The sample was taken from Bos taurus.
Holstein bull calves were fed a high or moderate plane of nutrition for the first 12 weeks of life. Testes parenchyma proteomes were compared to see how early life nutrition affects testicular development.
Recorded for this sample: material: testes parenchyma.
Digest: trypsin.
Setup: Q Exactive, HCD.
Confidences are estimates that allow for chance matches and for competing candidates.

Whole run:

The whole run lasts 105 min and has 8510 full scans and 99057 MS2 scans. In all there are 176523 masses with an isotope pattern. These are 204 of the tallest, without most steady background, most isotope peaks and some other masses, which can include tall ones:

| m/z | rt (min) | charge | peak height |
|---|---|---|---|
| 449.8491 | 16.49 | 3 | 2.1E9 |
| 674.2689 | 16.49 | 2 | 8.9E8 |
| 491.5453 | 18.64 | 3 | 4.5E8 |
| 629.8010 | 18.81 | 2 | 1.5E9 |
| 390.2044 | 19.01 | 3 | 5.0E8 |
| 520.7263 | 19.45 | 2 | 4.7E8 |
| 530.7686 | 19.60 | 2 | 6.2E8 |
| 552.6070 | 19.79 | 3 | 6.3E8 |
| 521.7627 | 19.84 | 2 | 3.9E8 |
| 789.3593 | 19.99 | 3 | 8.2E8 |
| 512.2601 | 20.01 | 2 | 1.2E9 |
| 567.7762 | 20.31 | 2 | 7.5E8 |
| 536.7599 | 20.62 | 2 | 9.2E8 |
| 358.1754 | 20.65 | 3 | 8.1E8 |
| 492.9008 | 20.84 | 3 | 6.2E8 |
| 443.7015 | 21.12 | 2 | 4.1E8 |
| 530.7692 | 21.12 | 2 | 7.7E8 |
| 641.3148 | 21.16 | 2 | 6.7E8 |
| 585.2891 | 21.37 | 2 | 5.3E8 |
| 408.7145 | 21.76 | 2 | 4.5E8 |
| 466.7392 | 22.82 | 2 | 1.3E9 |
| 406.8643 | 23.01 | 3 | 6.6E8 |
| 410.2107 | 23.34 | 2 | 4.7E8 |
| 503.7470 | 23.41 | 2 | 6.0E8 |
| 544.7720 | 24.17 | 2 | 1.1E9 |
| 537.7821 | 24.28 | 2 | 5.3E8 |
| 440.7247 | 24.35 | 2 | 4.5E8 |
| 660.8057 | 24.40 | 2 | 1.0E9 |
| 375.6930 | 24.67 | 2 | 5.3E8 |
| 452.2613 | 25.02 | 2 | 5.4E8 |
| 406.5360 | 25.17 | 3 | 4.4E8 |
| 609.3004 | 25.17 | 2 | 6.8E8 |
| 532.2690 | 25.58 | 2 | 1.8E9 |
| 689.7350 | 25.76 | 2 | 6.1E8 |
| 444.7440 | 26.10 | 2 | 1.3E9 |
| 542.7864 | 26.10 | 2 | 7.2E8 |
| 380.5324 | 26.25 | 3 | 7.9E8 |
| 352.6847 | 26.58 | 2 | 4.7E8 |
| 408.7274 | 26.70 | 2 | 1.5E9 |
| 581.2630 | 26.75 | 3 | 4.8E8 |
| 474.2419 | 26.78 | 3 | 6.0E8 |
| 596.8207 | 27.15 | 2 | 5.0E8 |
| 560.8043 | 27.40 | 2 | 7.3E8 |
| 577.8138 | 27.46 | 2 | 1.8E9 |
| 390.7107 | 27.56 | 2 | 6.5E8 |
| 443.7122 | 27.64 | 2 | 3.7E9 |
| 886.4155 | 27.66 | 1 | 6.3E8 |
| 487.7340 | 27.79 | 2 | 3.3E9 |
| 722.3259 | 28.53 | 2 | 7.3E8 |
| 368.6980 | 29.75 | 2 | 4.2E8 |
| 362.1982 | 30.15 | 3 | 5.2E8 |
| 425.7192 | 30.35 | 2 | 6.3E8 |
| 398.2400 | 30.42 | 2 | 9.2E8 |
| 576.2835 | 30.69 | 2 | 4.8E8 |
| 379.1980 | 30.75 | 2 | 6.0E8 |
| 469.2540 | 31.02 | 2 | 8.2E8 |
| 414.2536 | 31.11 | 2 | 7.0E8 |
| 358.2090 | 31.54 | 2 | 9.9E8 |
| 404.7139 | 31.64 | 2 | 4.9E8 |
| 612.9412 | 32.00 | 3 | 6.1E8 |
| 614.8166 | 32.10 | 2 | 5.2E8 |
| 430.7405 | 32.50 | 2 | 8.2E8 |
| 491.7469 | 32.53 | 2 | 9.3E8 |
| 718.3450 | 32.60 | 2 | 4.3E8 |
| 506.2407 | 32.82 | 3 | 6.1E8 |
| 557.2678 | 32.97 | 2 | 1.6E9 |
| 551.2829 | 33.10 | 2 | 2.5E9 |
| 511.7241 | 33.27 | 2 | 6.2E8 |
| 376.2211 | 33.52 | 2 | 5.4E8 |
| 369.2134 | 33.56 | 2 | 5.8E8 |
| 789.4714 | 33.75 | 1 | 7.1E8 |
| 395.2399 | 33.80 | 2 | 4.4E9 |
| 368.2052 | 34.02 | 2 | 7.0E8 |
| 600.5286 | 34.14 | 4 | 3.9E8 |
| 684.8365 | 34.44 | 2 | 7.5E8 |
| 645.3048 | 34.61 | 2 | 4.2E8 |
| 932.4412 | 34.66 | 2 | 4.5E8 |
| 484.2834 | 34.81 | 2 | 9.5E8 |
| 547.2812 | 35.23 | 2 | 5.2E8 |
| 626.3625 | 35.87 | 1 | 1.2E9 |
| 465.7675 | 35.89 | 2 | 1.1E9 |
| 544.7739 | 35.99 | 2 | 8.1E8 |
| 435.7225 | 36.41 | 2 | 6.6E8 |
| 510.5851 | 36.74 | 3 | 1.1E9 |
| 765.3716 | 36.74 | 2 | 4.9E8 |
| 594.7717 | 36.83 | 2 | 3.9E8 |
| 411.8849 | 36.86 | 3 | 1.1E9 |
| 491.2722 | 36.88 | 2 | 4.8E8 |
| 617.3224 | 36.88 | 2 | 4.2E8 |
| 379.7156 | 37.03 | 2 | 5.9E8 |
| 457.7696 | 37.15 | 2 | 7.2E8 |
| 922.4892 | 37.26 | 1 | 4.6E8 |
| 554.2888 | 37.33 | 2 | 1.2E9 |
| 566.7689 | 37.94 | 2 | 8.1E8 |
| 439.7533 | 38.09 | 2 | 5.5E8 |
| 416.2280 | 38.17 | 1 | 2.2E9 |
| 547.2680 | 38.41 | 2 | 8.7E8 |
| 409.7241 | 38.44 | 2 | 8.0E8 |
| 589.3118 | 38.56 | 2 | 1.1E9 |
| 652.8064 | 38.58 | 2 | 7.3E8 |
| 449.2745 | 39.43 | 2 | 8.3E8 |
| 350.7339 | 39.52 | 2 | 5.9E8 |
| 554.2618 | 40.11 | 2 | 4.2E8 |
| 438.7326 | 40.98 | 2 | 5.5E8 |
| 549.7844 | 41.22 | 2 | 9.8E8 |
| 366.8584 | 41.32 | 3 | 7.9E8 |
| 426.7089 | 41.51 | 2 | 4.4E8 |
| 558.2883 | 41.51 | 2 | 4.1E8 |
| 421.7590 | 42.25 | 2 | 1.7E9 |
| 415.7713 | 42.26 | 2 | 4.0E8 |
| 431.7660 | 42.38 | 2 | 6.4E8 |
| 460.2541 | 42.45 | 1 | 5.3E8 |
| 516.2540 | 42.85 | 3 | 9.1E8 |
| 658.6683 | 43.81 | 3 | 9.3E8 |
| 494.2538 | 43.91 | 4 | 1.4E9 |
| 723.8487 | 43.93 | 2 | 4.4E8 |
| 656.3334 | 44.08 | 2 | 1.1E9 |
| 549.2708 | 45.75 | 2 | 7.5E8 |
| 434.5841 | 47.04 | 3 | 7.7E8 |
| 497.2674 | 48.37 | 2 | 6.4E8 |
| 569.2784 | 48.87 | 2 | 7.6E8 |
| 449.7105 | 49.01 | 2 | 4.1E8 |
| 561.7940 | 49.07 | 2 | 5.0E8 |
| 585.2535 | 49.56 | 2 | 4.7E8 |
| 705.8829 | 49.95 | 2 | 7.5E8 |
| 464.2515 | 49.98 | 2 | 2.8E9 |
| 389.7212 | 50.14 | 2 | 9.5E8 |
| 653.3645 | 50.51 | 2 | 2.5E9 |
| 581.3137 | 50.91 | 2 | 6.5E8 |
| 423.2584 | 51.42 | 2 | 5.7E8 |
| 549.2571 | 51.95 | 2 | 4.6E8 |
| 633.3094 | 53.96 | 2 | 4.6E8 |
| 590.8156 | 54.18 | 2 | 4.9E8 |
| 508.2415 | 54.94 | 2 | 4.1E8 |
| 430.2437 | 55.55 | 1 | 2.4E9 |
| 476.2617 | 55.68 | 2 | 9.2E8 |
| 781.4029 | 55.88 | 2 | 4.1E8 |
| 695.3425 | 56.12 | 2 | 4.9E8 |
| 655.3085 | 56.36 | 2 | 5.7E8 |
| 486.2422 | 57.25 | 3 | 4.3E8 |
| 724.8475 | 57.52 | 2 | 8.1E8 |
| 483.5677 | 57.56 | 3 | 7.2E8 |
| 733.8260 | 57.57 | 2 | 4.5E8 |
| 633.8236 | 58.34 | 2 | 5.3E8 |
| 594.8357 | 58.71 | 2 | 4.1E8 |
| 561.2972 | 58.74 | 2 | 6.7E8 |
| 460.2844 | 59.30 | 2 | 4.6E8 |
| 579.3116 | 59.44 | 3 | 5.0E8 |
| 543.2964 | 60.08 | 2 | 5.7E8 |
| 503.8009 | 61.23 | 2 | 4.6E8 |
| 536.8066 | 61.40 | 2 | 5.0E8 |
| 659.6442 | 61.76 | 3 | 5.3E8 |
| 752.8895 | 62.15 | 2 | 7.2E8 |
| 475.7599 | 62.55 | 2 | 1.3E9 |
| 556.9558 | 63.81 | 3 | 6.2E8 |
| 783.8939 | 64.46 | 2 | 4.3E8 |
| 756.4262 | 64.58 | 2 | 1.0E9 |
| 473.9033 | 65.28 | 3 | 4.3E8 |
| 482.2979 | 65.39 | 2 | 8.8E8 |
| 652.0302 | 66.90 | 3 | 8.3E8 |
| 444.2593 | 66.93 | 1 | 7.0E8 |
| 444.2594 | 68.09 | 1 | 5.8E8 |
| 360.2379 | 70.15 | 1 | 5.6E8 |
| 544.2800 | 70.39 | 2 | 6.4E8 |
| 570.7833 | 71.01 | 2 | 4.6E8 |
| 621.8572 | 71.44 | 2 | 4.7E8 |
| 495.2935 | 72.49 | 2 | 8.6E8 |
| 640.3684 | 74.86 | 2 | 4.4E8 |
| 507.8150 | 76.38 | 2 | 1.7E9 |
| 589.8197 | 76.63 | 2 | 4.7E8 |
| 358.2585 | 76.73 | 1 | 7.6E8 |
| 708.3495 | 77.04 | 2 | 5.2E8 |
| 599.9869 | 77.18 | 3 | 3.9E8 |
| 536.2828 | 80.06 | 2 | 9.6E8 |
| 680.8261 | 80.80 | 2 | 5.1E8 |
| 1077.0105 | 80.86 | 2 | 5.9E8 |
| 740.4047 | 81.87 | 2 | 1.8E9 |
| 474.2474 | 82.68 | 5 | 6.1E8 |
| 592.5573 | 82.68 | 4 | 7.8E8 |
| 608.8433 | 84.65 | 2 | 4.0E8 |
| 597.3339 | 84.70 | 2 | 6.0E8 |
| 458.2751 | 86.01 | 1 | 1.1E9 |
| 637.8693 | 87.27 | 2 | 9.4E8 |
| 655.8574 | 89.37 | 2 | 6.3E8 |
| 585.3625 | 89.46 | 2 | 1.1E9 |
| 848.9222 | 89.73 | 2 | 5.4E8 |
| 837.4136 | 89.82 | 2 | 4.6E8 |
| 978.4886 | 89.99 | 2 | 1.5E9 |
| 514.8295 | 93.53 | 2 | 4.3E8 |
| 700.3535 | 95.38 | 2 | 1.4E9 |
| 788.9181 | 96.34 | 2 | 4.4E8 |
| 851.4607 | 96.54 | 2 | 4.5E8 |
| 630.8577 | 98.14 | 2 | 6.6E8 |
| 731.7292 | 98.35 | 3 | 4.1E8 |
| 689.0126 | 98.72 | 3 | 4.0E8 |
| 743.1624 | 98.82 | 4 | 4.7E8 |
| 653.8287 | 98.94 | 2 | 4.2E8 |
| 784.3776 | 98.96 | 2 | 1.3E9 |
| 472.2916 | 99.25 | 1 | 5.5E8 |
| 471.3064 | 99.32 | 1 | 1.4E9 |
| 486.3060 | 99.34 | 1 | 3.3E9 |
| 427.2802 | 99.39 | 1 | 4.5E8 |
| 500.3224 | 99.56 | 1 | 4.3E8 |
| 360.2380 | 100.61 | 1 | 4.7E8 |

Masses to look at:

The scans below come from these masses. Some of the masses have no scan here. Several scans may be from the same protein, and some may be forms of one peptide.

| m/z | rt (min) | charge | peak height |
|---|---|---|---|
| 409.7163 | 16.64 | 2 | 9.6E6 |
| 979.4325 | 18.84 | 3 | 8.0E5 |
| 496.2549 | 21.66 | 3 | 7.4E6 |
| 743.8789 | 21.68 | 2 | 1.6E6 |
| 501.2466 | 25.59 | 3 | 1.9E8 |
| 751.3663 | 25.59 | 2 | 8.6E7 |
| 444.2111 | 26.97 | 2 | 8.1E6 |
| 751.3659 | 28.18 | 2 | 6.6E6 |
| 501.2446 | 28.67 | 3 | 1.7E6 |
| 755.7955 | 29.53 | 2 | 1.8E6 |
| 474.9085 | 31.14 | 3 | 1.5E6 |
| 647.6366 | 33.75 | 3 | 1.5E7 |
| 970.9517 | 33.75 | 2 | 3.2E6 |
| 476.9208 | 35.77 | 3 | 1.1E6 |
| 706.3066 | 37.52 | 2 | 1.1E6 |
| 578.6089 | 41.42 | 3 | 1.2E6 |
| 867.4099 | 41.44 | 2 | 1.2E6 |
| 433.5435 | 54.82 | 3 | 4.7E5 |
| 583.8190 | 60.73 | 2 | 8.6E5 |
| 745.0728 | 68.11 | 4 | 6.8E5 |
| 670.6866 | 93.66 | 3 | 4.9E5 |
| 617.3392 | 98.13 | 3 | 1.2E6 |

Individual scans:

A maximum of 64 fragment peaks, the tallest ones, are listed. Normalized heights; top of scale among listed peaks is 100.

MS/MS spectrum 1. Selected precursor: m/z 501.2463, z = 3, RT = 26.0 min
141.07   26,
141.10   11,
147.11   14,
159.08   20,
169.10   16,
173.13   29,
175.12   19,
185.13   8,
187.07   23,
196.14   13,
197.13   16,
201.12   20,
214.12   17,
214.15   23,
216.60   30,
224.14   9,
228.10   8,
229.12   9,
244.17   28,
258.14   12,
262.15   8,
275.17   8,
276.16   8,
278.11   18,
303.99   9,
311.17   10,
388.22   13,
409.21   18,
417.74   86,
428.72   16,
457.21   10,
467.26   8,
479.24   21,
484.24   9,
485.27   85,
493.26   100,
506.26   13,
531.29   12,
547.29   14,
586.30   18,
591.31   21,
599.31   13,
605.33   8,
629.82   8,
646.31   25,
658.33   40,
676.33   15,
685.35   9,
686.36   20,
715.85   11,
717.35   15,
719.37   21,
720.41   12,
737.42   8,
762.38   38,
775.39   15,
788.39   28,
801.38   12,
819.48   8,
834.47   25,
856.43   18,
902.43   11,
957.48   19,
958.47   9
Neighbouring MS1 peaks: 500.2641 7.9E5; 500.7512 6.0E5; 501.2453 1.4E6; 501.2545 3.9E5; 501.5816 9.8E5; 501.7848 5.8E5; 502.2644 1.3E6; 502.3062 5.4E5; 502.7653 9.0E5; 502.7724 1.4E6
Fragment ions: y1 at 175.12; y4 at 506.26; y5 at 605.33; y6 at 719.37; y7 at 856.43; y7 2+ at 428.72; y8 at 957.48; y8 2+ at 479.24; y10 2+ at 586.30; y11 2+ at 629.82; y12 2+ at 658.33; y13 2+ at 715.85; b2 at 187.07; b7 at 646.31; a2 at 159.08
Suggested sequence: ADGSTITHNVETTR, medium

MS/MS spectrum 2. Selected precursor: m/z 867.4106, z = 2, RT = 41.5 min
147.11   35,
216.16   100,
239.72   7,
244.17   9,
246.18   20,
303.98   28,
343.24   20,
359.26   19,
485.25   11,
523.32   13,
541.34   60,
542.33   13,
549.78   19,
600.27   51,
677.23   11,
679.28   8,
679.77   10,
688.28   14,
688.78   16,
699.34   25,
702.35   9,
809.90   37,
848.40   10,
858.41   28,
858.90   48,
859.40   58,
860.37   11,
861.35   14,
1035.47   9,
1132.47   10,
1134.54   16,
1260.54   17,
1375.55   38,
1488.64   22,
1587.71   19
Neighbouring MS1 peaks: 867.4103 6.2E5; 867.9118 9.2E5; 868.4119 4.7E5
Fragment ions: y1 at 147.11; y2 at 246.18; y3 at 359.26; y9 at 1035.47; y10 at 1134.54; y14 2+ at 809.90; b4 at 485.25; b5 at 600.27; b6 at 699.34; b10 at 1132.47; b11 at 1260.54; b12 at 1375.55; b12 2+ at 688.28; b13 at 1488.64; b14 at 1587.71; b12-H2O 2+ at 679.28; b12-NH3 2+ at 679.77; precursor-H2O 2+ at 858.41; precursor-NH3 2+ at 858.90; precursor-NH3 2+ 13C at 859.40
Suggested sequence: DRVNDVC(cam)TN(deam)GQDLVK, fairly high
Source protein: Spectrin alpha chain, non-erythrocytic 1 (SPTAN1, E1BFB0)

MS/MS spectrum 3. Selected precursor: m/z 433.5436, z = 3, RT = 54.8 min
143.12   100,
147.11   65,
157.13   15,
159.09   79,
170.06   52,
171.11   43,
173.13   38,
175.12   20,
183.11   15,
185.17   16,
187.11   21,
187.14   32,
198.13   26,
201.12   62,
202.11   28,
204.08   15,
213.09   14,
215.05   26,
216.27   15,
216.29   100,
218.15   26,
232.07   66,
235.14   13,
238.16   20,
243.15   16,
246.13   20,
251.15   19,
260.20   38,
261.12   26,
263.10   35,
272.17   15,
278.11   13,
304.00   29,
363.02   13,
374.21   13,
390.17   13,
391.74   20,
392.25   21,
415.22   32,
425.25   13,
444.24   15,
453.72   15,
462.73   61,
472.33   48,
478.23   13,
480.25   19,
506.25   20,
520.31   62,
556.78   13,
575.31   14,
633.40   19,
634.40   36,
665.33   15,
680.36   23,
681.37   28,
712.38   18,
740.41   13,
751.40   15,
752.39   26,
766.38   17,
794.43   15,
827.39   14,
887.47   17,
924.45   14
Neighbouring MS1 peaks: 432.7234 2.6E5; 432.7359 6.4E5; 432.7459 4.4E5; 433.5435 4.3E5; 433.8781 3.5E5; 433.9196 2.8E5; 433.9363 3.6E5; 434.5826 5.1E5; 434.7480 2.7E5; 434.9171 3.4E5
Fragment ions: y1 at 147.11; y4 at 575.31; y5 at 712.38; y6 at 827.39; y7 at 924.45; y7 2+ at 462.73; y8 2+ at 506.25; y9 2+ at 556.78; y7-H2O 2+ at 453.72; imm(W) at 159.09
Suggested sequence: WTSPDHELWK, high
Source protein: Teneurin-4 (TENM4, A0A3Q1N0V2)

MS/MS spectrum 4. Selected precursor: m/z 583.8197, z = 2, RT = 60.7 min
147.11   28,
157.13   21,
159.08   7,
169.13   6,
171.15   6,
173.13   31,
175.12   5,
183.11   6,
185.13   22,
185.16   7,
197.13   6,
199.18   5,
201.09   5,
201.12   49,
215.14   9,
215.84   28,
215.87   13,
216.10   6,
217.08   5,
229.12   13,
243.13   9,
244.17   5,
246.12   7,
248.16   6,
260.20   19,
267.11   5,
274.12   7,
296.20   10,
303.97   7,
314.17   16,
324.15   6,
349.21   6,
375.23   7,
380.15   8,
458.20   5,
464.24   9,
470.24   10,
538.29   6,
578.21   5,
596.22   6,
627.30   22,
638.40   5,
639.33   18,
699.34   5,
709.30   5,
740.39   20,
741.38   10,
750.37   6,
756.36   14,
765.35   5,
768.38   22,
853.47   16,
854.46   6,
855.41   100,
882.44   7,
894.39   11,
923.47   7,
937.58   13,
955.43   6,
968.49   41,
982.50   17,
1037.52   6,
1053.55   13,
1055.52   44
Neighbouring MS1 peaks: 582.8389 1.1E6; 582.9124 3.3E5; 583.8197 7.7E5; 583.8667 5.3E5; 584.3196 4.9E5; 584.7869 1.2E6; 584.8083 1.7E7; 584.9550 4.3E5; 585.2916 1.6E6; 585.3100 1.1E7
Fragment ions: y1 at 147.11; y2 at 248.16; y3 at 349.21; y4 at 464.24; y5 at 627.30; y6 at 740.39; y7 at 853.47; y8 at 982.50; y9 at 1053.55; b2 at 185.13; b3 at 314.17; a2 at 157.13; int(YDT) at 380.15
Suggested sequence: LAELLYDTTK, high
Source protein: Teneurin-4 (TENM4, A0A3Q1N0V2)
Apparently also in the isolation window: LSISETYDLK (2+, m/z 584.81): b2 at 201.12; y2 at 260.20; y3 at 375.23; y4 at 538.29; y6 at 768.38; y7 at 855.41; y8 at 968.49; y9 at 1055.52

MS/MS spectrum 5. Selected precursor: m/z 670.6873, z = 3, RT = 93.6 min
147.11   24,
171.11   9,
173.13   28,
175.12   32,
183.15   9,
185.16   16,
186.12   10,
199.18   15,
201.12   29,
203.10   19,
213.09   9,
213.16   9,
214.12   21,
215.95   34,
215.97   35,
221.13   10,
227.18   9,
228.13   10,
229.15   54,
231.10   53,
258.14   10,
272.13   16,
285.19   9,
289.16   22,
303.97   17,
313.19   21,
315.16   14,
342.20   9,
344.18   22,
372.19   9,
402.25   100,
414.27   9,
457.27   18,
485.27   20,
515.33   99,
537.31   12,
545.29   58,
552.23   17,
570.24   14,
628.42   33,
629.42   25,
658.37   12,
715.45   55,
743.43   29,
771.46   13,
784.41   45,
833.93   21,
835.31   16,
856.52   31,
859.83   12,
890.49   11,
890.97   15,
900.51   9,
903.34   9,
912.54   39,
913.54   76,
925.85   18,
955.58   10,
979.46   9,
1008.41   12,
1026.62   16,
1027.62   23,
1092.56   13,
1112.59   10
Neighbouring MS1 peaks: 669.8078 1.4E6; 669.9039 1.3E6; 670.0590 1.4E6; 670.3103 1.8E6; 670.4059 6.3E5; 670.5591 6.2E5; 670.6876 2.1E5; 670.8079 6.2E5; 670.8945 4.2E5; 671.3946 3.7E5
Fragment ions: y1 at 175.12; y7 at 979.46; y8 at 1092.56; y13 2+ at 784.41; y14 2+ at 833.93; y15 2+ at 890.49; b2 at 231.10; b3 at 344.18; b2-H2O at 213.09; a2 at 203.10
Suggested sequence: TELVGPAHLIHEFVEYR, fairly high
Source protein: Apoptotic protease-activating factor 1 (APAF1, A0A3Q1LZZ2)
Apparently also in the isolation window: LGGSAVISLEGKPL (2+, m/z 670.89): b2 at 171.11; b3 at 228.13; y2 at 229.15; b4 at 315.16; y4 at 414.27; b6 at 485.27; y7 at 743.43; y8 at 856.52; y10 at 1026.62

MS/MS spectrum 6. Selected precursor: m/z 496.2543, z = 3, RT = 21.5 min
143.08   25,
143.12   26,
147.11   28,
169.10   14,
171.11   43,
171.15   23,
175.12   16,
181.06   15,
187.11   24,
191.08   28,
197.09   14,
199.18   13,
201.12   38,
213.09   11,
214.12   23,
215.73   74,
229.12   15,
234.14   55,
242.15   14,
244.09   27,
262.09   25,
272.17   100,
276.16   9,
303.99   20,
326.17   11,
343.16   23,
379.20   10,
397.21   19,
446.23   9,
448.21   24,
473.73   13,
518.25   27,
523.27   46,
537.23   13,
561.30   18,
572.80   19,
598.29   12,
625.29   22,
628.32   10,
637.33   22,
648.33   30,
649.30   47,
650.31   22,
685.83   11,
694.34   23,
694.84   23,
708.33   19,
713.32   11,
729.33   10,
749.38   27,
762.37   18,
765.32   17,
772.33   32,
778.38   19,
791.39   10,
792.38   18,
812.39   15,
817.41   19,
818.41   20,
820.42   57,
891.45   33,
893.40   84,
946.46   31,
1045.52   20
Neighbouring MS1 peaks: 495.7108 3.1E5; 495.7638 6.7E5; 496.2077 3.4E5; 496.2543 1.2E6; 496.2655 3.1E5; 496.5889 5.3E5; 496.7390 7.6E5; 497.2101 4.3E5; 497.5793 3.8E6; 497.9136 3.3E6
Fragment ions: y1 at 147.11; y2 at 234.14; y4 at 446.23; y7 at 817.41; y8 at 946.46; y8 2+ at 473.73; y9 at 1045.52; y9 2+ at 523.27; y10 2+ at 572.80; y11 2+ at 637.33; y12 2+ at 694.34; b2 at 214.12; b3 at 343.16; y11-H2O 2+ at 628.32; y12-NH3 2+ at 685.83; b2-NH3 at 197.09; y12 2+ 13C at 694.84; y7 13C at 818.41
Suggested sequence: VNEVVETNRPDSK, high
Source protein: 26S proteasome non-ATPase regulatory subunit 6 (PSMD6, Q3T0B2)
Apparently also in the isolation window: VAATSIEGSR (2+, m/z 495.76): b2 at 171.11; y1 at 175.12; b3 at 242.15; y4 at 448.21; y5 at 561.30; y6 at 648.33; y7 at 749.38; y8 at 820.42; y9 at 891.45

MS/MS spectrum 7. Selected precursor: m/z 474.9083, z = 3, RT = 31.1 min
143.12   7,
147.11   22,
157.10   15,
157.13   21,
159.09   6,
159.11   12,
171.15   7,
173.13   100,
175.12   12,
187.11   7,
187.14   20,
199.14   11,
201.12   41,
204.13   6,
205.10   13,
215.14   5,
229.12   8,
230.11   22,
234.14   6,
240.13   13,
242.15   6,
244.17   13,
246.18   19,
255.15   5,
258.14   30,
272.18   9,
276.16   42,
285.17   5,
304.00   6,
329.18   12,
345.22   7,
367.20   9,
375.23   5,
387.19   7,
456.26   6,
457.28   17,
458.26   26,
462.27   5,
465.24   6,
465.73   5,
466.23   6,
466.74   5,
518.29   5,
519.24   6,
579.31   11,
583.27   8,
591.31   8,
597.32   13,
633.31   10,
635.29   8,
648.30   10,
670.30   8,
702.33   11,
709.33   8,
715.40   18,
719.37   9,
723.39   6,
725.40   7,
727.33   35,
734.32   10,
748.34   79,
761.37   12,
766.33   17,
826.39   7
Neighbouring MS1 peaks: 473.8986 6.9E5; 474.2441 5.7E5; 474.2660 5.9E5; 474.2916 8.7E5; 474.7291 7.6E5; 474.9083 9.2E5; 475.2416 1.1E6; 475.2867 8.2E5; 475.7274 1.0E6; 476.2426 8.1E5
Fragment ions: y1 at 147.11; y2 at 204.13; y3 at 367.20; y5 at 583.27; y6 at 670.30; y7 at 727.33; y8 at 826.39; b2 at 258.14; b3 at 387.19; b5 at 597.32; y2-NH3 at 187.11; b2-H2O at 240.13; b4-H2O at 466.23; b5-H2O at 579.31
Suggested sequence: EKEPIVGSTDYGK, high
Source protein: Spectrin alpha chain, non-erythrocytic 1 (SPTAN1, E1BFB0)

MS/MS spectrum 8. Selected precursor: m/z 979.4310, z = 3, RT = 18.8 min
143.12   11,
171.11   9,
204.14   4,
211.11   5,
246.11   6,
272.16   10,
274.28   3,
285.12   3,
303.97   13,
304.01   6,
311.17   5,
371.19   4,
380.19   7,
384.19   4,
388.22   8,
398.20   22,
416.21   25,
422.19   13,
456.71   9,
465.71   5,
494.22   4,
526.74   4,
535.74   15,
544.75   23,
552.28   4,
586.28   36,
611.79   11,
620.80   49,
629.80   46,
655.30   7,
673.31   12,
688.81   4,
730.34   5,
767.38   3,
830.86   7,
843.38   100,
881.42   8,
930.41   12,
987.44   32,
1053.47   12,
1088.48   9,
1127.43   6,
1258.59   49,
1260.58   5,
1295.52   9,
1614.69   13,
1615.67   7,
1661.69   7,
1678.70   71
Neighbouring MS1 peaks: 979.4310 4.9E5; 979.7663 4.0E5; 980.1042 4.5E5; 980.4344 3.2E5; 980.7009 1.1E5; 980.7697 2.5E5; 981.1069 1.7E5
Fragment ions: -
Suggested sequence: no confident match

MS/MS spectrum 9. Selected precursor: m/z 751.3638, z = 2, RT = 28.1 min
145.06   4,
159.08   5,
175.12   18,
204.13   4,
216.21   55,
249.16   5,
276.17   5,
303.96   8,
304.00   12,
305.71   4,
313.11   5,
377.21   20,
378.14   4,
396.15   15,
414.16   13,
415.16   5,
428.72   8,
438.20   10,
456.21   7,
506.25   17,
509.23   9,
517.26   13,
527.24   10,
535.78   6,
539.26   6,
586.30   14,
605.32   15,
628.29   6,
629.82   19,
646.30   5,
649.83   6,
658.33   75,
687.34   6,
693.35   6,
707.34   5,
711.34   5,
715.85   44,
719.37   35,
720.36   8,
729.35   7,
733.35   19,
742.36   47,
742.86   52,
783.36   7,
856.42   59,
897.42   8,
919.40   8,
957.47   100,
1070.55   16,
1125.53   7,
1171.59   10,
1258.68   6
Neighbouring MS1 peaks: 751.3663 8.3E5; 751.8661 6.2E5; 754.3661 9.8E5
Fragment ions: y1 at 175.12; y2 at 276.17; y3 at 377.21; y4 at 506.25; y5 at 605.32; y6 at 719.37; y7 at 856.42; y7 2+ at 428.72; y8 at 957.47; y9 at 1070.55; y9 2+ at 535.78; y10 at 1171.59; y10 2+ at 586.30; y11 2+ at 629.82; y12 2+ at 658.33; y13 2+ at 715.85; b7 at 646.30; b8 at 783.36; b9 at 897.42; b11 at 1125.53; y13-NH3 2+ at 707.34; b4-H2O at 313.11; b5-H2O at 414.16; b6-H2O at 527.24; b7-H2O at 628.29; a2 at 159.08; precursor-H2O 2+ at 742.36; precursor-NH3 2+ at 742.86; int(GS) at 145.06
Suggested sequence: ADGSTITHNVETTR, medium

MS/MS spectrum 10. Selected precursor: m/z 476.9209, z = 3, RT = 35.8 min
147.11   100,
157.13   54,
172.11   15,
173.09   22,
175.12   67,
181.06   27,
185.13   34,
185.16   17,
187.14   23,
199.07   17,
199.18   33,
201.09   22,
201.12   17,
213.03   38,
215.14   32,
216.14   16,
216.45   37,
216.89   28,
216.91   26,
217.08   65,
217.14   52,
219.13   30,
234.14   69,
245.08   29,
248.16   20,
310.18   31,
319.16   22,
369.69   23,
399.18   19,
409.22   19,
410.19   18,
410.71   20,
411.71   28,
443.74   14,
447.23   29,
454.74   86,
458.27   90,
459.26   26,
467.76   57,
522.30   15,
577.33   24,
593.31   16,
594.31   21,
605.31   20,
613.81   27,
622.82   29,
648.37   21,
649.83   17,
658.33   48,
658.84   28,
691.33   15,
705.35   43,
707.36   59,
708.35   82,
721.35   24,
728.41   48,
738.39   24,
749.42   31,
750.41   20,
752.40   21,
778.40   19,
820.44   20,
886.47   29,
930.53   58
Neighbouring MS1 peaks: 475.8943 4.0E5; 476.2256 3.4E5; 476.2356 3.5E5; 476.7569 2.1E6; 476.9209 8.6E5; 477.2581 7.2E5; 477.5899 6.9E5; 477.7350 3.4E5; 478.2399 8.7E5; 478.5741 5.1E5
Fragment ions: y1 at 147.11; y5 at 577.33; y6 at 648.37; y7 at 749.42; y8 at 886.47; y8 2+ at 443.74; y11 2+ at 622.82; y12 2+ at 658.33; b2 at 185.13; y11-H2O 2+ at 613.81; a2 at 157.13
Suggested sequence: LAETQHTAPSFVK, high
Source protein: ATP-dependent zinc metalloprotease YME1L1 (YME1L1, A0AAA9TTJ9)

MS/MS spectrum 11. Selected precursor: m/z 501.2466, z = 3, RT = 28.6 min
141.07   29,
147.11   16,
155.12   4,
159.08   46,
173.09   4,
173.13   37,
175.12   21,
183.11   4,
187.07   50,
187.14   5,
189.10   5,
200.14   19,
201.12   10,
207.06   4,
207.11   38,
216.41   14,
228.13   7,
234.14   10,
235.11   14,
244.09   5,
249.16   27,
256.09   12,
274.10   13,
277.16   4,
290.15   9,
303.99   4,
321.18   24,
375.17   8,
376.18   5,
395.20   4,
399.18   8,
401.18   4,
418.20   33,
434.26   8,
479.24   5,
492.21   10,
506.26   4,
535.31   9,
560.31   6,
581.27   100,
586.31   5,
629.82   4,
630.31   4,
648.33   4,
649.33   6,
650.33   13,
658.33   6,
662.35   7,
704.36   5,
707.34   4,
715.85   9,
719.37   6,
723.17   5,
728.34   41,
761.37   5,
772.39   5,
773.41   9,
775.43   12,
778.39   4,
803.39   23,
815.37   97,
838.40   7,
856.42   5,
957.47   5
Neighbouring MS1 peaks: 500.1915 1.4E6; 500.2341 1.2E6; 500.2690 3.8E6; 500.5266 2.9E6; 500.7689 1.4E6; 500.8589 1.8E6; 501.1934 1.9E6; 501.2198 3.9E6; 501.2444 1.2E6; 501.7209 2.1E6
Fragment ions: y1 at 175.12; y4 at 506.26; y6 at 719.37; y7 at 856.42; y8 at 957.47; y8 2+ at 479.24; y10 2+ at 586.31; y11 2+ at 629.82; y12 2+ at 658.33; y13 2+ at 715.85; b2 at 187.07; b3 at 244.09; y12-H2O 2+ at 649.33; y13-NH3 2+ at 707.34; a2 at 159.08
Suggested sequence: ADGSTITHNVETTR, medium

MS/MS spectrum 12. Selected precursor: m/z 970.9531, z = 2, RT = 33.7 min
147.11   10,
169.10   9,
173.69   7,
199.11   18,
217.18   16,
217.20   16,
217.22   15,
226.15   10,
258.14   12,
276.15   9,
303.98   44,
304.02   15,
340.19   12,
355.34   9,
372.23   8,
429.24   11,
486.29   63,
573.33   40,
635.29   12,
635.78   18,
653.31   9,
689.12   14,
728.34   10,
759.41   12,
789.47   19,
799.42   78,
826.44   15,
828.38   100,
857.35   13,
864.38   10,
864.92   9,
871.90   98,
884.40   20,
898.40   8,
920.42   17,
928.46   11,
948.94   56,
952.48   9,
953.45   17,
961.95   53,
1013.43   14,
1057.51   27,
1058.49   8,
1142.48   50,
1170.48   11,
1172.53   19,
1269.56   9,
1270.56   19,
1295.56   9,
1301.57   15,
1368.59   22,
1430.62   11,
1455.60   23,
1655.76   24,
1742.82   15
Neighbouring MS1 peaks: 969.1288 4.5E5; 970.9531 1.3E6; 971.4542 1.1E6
Fragment ions: y1 at 147.11; y2 at 276.15; y4 at 486.29; y5 at 573.33; y7 at 799.42; y8 at 928.46; y9 at 1057.51; y10 at 1172.53; y11 at 1301.57; y12 at 1430.62; y14 at 1655.76; y14 2+ at 828.38; y15 at 1742.82; y15 2+ at 871.90; y16 2+ at 920.42; b2 at 199.11; b8 at 884.40; b9 at 1013.43; b10 at 1142.48; b12 at 1368.59; b13 at 1455.60; a3 at 258.14; precursor-H2O 2+ at 961.95; int(PK) at 226.15; int(PLE) at 340.19; int(PESPLE) at 653.31
Suggested sequence: TPSPKEEDEEPESPLEK, high
Source protein: Nuclear ubiquitous casein and cyclin-dependent kinase substrate 1 (NUCKS1, Q29S11)

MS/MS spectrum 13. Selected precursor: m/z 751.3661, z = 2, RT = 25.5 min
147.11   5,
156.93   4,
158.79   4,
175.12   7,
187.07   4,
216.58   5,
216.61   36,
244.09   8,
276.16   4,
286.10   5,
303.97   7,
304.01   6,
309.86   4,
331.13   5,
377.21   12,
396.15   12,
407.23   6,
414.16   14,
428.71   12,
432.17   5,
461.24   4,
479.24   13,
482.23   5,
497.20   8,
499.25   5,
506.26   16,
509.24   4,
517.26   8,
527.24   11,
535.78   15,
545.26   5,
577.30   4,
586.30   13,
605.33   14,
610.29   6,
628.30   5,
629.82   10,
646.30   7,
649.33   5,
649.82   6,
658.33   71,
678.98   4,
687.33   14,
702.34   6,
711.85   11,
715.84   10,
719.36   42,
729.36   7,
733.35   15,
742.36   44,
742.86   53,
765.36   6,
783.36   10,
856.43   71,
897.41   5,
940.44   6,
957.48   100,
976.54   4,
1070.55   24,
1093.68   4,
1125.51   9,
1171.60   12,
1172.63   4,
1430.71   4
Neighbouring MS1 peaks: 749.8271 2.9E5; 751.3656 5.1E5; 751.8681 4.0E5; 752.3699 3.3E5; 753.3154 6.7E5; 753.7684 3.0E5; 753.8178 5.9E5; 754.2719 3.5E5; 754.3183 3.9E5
Fragment ions: y1 at 175.12; y2 at 276.16; y3 at 377.21; y4 at 506.26; y5 at 605.33; y6 at 719.36; y7 at 856.43; y7 2+ at 428.71; y8 at 957.48; y8 2+ at 479.24; y9 at 1070.55; y9 2+ at 535.78; y10 at 1171.60; y10 2+ at 586.30; y11 2+ at 629.82; y12 2+ at 658.33; y13 2+ at 715.84; b2 at 187.07; b3 at 244.09; b4 at 331.13; b5 at 432.17; b6 at 545.26; b7 at 646.30; b8 at 783.36; b9 at 897.41; b11 at 1125.51; y6-NH3 at 702.34; y8-NH3 at 940.44; y10-H2O 2+ at 577.30; y12-H2O 2+ at 649.33; y12-NH3 2+ at 649.82; b5-H2O at 414.16; b6-H2O at 527.24; b7-H2O at 628.30; b8-H2O at 765.36; a6 at 517.26; precursor-H2O 2+ at 742.36; precursor-NH3 2+ at 742.86
Suggested sequence: ADGSTITHNVETTR, medium

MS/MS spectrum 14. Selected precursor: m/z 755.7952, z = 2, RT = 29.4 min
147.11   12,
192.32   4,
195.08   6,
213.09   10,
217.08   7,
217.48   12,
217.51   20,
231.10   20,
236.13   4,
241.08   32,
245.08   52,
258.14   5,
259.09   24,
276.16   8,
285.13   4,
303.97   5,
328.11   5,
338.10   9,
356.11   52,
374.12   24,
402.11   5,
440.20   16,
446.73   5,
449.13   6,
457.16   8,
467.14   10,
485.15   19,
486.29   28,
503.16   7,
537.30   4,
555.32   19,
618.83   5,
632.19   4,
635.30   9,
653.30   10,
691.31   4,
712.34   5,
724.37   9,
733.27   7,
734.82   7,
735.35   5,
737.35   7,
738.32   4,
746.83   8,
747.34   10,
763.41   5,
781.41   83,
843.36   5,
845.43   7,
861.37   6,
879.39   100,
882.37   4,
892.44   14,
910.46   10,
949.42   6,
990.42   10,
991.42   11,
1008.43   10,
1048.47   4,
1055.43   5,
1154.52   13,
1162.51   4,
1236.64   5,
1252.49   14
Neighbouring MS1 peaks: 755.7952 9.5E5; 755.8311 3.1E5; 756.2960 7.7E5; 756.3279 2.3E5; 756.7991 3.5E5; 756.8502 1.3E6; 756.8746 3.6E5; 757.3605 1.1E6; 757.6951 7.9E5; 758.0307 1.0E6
Against scan 12, this peptide measures about 430.32 Da lighter. Shared peaks include scan 12's y1, y2 and y4.
Fragment ions: y1 at 147.11; y2 at 276.16; y4 at 486.29; y5 at 653.30; y7 at 879.39; y7 2+ at 440.20; y8 at 1008.43; y10 at 1252.49; b2 at 259.09; b3 at 374.12; b4 at 503.16; y2-H2O at 258.14; y5-H3PO4 at 555.32; y7-H3PO4 at 781.41; y7-H2O at 861.37; y8-H3PO4 at 910.46; y8-H2O at 990.42; y10-H3PO4 at 1154.52; b2-H2O at 241.08; b3-H2O at 356.11; b4-H2O at 485.15; a2 at 231.10; int(ED-CO) at 217.08; int(ED) at 245.08; y8-H2O 13C at 991.42
Suggested sequence: EEDEEPES(ph)PLEK, high
Source protein: Nuclear ubiquitous casein and cyclin-dependent kinase substrate 1 (NUCKS1, Q29S11)

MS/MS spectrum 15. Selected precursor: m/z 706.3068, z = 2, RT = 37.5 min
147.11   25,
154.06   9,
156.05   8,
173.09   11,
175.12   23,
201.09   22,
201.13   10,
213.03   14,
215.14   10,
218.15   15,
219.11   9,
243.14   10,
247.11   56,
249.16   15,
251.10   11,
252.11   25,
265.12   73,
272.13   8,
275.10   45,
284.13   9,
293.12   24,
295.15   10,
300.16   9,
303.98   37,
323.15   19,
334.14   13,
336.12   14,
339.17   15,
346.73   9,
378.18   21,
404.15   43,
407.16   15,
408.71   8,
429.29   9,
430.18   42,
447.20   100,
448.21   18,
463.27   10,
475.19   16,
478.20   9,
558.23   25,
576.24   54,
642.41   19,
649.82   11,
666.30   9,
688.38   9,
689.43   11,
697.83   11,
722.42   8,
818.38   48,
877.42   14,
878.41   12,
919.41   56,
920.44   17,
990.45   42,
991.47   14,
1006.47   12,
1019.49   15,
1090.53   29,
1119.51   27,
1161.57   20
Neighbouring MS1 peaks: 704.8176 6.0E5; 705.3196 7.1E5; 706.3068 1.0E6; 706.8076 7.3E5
Fragment ions: -
Suggested sequence: not identified

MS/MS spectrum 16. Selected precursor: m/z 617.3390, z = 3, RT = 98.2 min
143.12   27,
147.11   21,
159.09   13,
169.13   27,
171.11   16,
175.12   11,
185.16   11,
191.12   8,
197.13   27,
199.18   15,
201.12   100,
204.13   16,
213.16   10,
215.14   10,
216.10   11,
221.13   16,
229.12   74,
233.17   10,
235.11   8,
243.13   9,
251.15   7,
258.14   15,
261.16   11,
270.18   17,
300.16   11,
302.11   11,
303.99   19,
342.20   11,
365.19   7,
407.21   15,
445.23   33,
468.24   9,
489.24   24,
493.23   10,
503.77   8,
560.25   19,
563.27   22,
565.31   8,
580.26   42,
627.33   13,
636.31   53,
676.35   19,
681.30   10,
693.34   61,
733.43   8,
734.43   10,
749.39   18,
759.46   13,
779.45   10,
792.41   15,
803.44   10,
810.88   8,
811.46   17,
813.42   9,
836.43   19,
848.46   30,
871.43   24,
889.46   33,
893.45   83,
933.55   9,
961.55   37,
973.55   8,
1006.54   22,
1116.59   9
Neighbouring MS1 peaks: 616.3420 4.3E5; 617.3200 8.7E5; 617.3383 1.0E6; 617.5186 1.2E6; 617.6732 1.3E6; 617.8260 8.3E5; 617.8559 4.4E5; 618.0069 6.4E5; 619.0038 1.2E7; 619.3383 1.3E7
Fragment ions: y1 at 147.11; y2 at 204.13; y5 at 493.23; y6 at 580.26; y7 at 693.34; y8 at 792.41; y9 at 889.46; y9 2+ at 445.23; y12 at 1116.59; y13 2+ at 627.33; b2 at 229.12; b3 at 300.16; b7 at 734.43; b9 at 848.46; b10 at 961.55; a2 at 201.12; a10 at 933.55; int(GI-CO) at 143.12; int(PV-CO) at 169.13; int(GI) at 171.11; int(VI-CO) at 185.16; int(PV) at 197.13; int(VI) at 213.16; int(LH) at 251.15; int(LHGG) at 365.19
Suggested sequence: DLAALLHGGIPVISSSDGK, high
Source protein: Apoptotic protease-activating factor 1 (APAF1, A0A3Q1LZZ2)

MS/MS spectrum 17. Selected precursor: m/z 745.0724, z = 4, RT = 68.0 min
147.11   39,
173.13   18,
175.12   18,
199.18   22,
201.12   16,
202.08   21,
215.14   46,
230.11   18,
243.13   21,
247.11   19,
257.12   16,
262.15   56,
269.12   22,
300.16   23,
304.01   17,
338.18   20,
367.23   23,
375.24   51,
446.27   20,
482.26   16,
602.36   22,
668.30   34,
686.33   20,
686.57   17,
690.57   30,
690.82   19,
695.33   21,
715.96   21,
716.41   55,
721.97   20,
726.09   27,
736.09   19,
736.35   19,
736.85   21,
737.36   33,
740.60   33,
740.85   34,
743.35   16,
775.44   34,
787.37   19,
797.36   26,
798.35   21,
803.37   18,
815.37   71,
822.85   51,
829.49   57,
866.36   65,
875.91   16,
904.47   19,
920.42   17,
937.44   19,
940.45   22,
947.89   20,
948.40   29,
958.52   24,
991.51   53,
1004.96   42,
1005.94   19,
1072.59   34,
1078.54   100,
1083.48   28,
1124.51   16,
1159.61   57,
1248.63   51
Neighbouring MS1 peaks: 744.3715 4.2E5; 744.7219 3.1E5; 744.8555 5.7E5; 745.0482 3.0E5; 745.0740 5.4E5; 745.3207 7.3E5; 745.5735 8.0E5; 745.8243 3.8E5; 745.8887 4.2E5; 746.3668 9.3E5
Fragment ions: y1 at 147.11; y7 at 937.44; y13 2+ at 822.85; y14 2+ at 866.36; y15 2+ at 947.89; b6 at 668.30; b7 at 815.37; b10 at 1083.48; y7-NH3 at 920.42; b7-H2O at 797.36; b7-NH3 at 798.35; a7 at 787.37; int(PGN) at 269.12; int(VHT) at 338.18; y15 2+ 13C at 948.40
Suggested sequence: NVHTTDFPGNYSGYDDAWDQDRFEK, fairly high
Source protein: DNA-directed RNA polymerases I and III subunit RPAC1 (POLR1C, Q32L22)
Apparently also in the isolation window: EIGLSSETEVALSR (2+, m/z 745.89): y1 at 175.12; b2 at 243.13; y2 at 262.15; b3 at 300.16; y3 at 375.24; y4 at 446.27; y8 at 904.47; y10 at 1078.54; y12 at 1248.63

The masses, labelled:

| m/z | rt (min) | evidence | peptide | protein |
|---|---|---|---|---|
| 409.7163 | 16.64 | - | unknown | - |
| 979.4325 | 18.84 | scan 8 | unknown | - |
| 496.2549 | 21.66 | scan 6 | VNEVVETNRPDSK | PSMD6 |
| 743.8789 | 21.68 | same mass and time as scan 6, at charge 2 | VNEVVETNRPDSK | PSMD6 |
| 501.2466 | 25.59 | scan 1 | ADGSTITHNVETTR (uncertain) | - |
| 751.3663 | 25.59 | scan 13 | ADGSTITHNVETTR (uncertain) | - |
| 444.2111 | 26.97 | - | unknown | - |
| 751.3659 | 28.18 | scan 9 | ADGSTITHNVETTR (uncertain) | - |
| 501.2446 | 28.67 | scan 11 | ADGSTITHNVETTR (uncertain) | - |
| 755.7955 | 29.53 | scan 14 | EEDEEPES(ph)PLEK | NUCKS1 |
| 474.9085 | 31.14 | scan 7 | EKEPIVGSTDYGK | SPTAN1 |
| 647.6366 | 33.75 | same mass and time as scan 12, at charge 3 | TPSPKEEDEEPESPLEK | NUCKS1 |
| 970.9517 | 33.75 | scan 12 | TPSPKEEDEEPESPLEK | NUCKS1 |
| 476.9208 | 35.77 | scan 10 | LAETQHTAPSFVK | YME1L1 |
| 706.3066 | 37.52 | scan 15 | unknown | - |
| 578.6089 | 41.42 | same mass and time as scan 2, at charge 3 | DRVNDVC(cam)TN(deam)GQDLVK | SPTAN1 |
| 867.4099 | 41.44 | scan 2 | DRVNDVC(cam)TN(deam)GQDLVK | SPTAN1 |
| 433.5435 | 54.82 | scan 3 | WTSPDHELWK | TENM4 |
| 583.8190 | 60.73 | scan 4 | LAELLYDTTK | TENM4 |
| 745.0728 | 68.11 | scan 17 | NVHTTDFPGNYSGYDDAWDQDRFEK | POLR1C |
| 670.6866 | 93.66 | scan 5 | TELVGPAHLIHEFVEYR | APAF1 |
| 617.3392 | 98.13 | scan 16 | DLAALLHGGIPVISSSDGK | APAF1 |

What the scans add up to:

- Scans 2 and 7: 2 peptides of Spectrin alpha chain, non-erythrocytic 1 (SPTAN1, E1BFB0). These scans cover residues 920-932 and 1941-1955 of its 2489 residues.
- Scans 3 and 4: 2 peptides of Teneurin-4 (TENM4, A0A3Q1N0V2). These scans cover residues 2099-2108 and 2507-2516 of its 2848 residues.
- Scans 5 and 16: 2 peptides of Apoptotic protease-activating factor 1 (APAF1, A0A3Q1LZZ2). These scans cover residues 82-100 and 514-530 of its 1267 residues.
- Scans 12 and 14: 2 peptides of Nuclear ubiquitous casein and cyclin-dependent kinase substrate 1 (NUCKS1, Q29S11). These scans cover residues 202-218 of its 243 residues.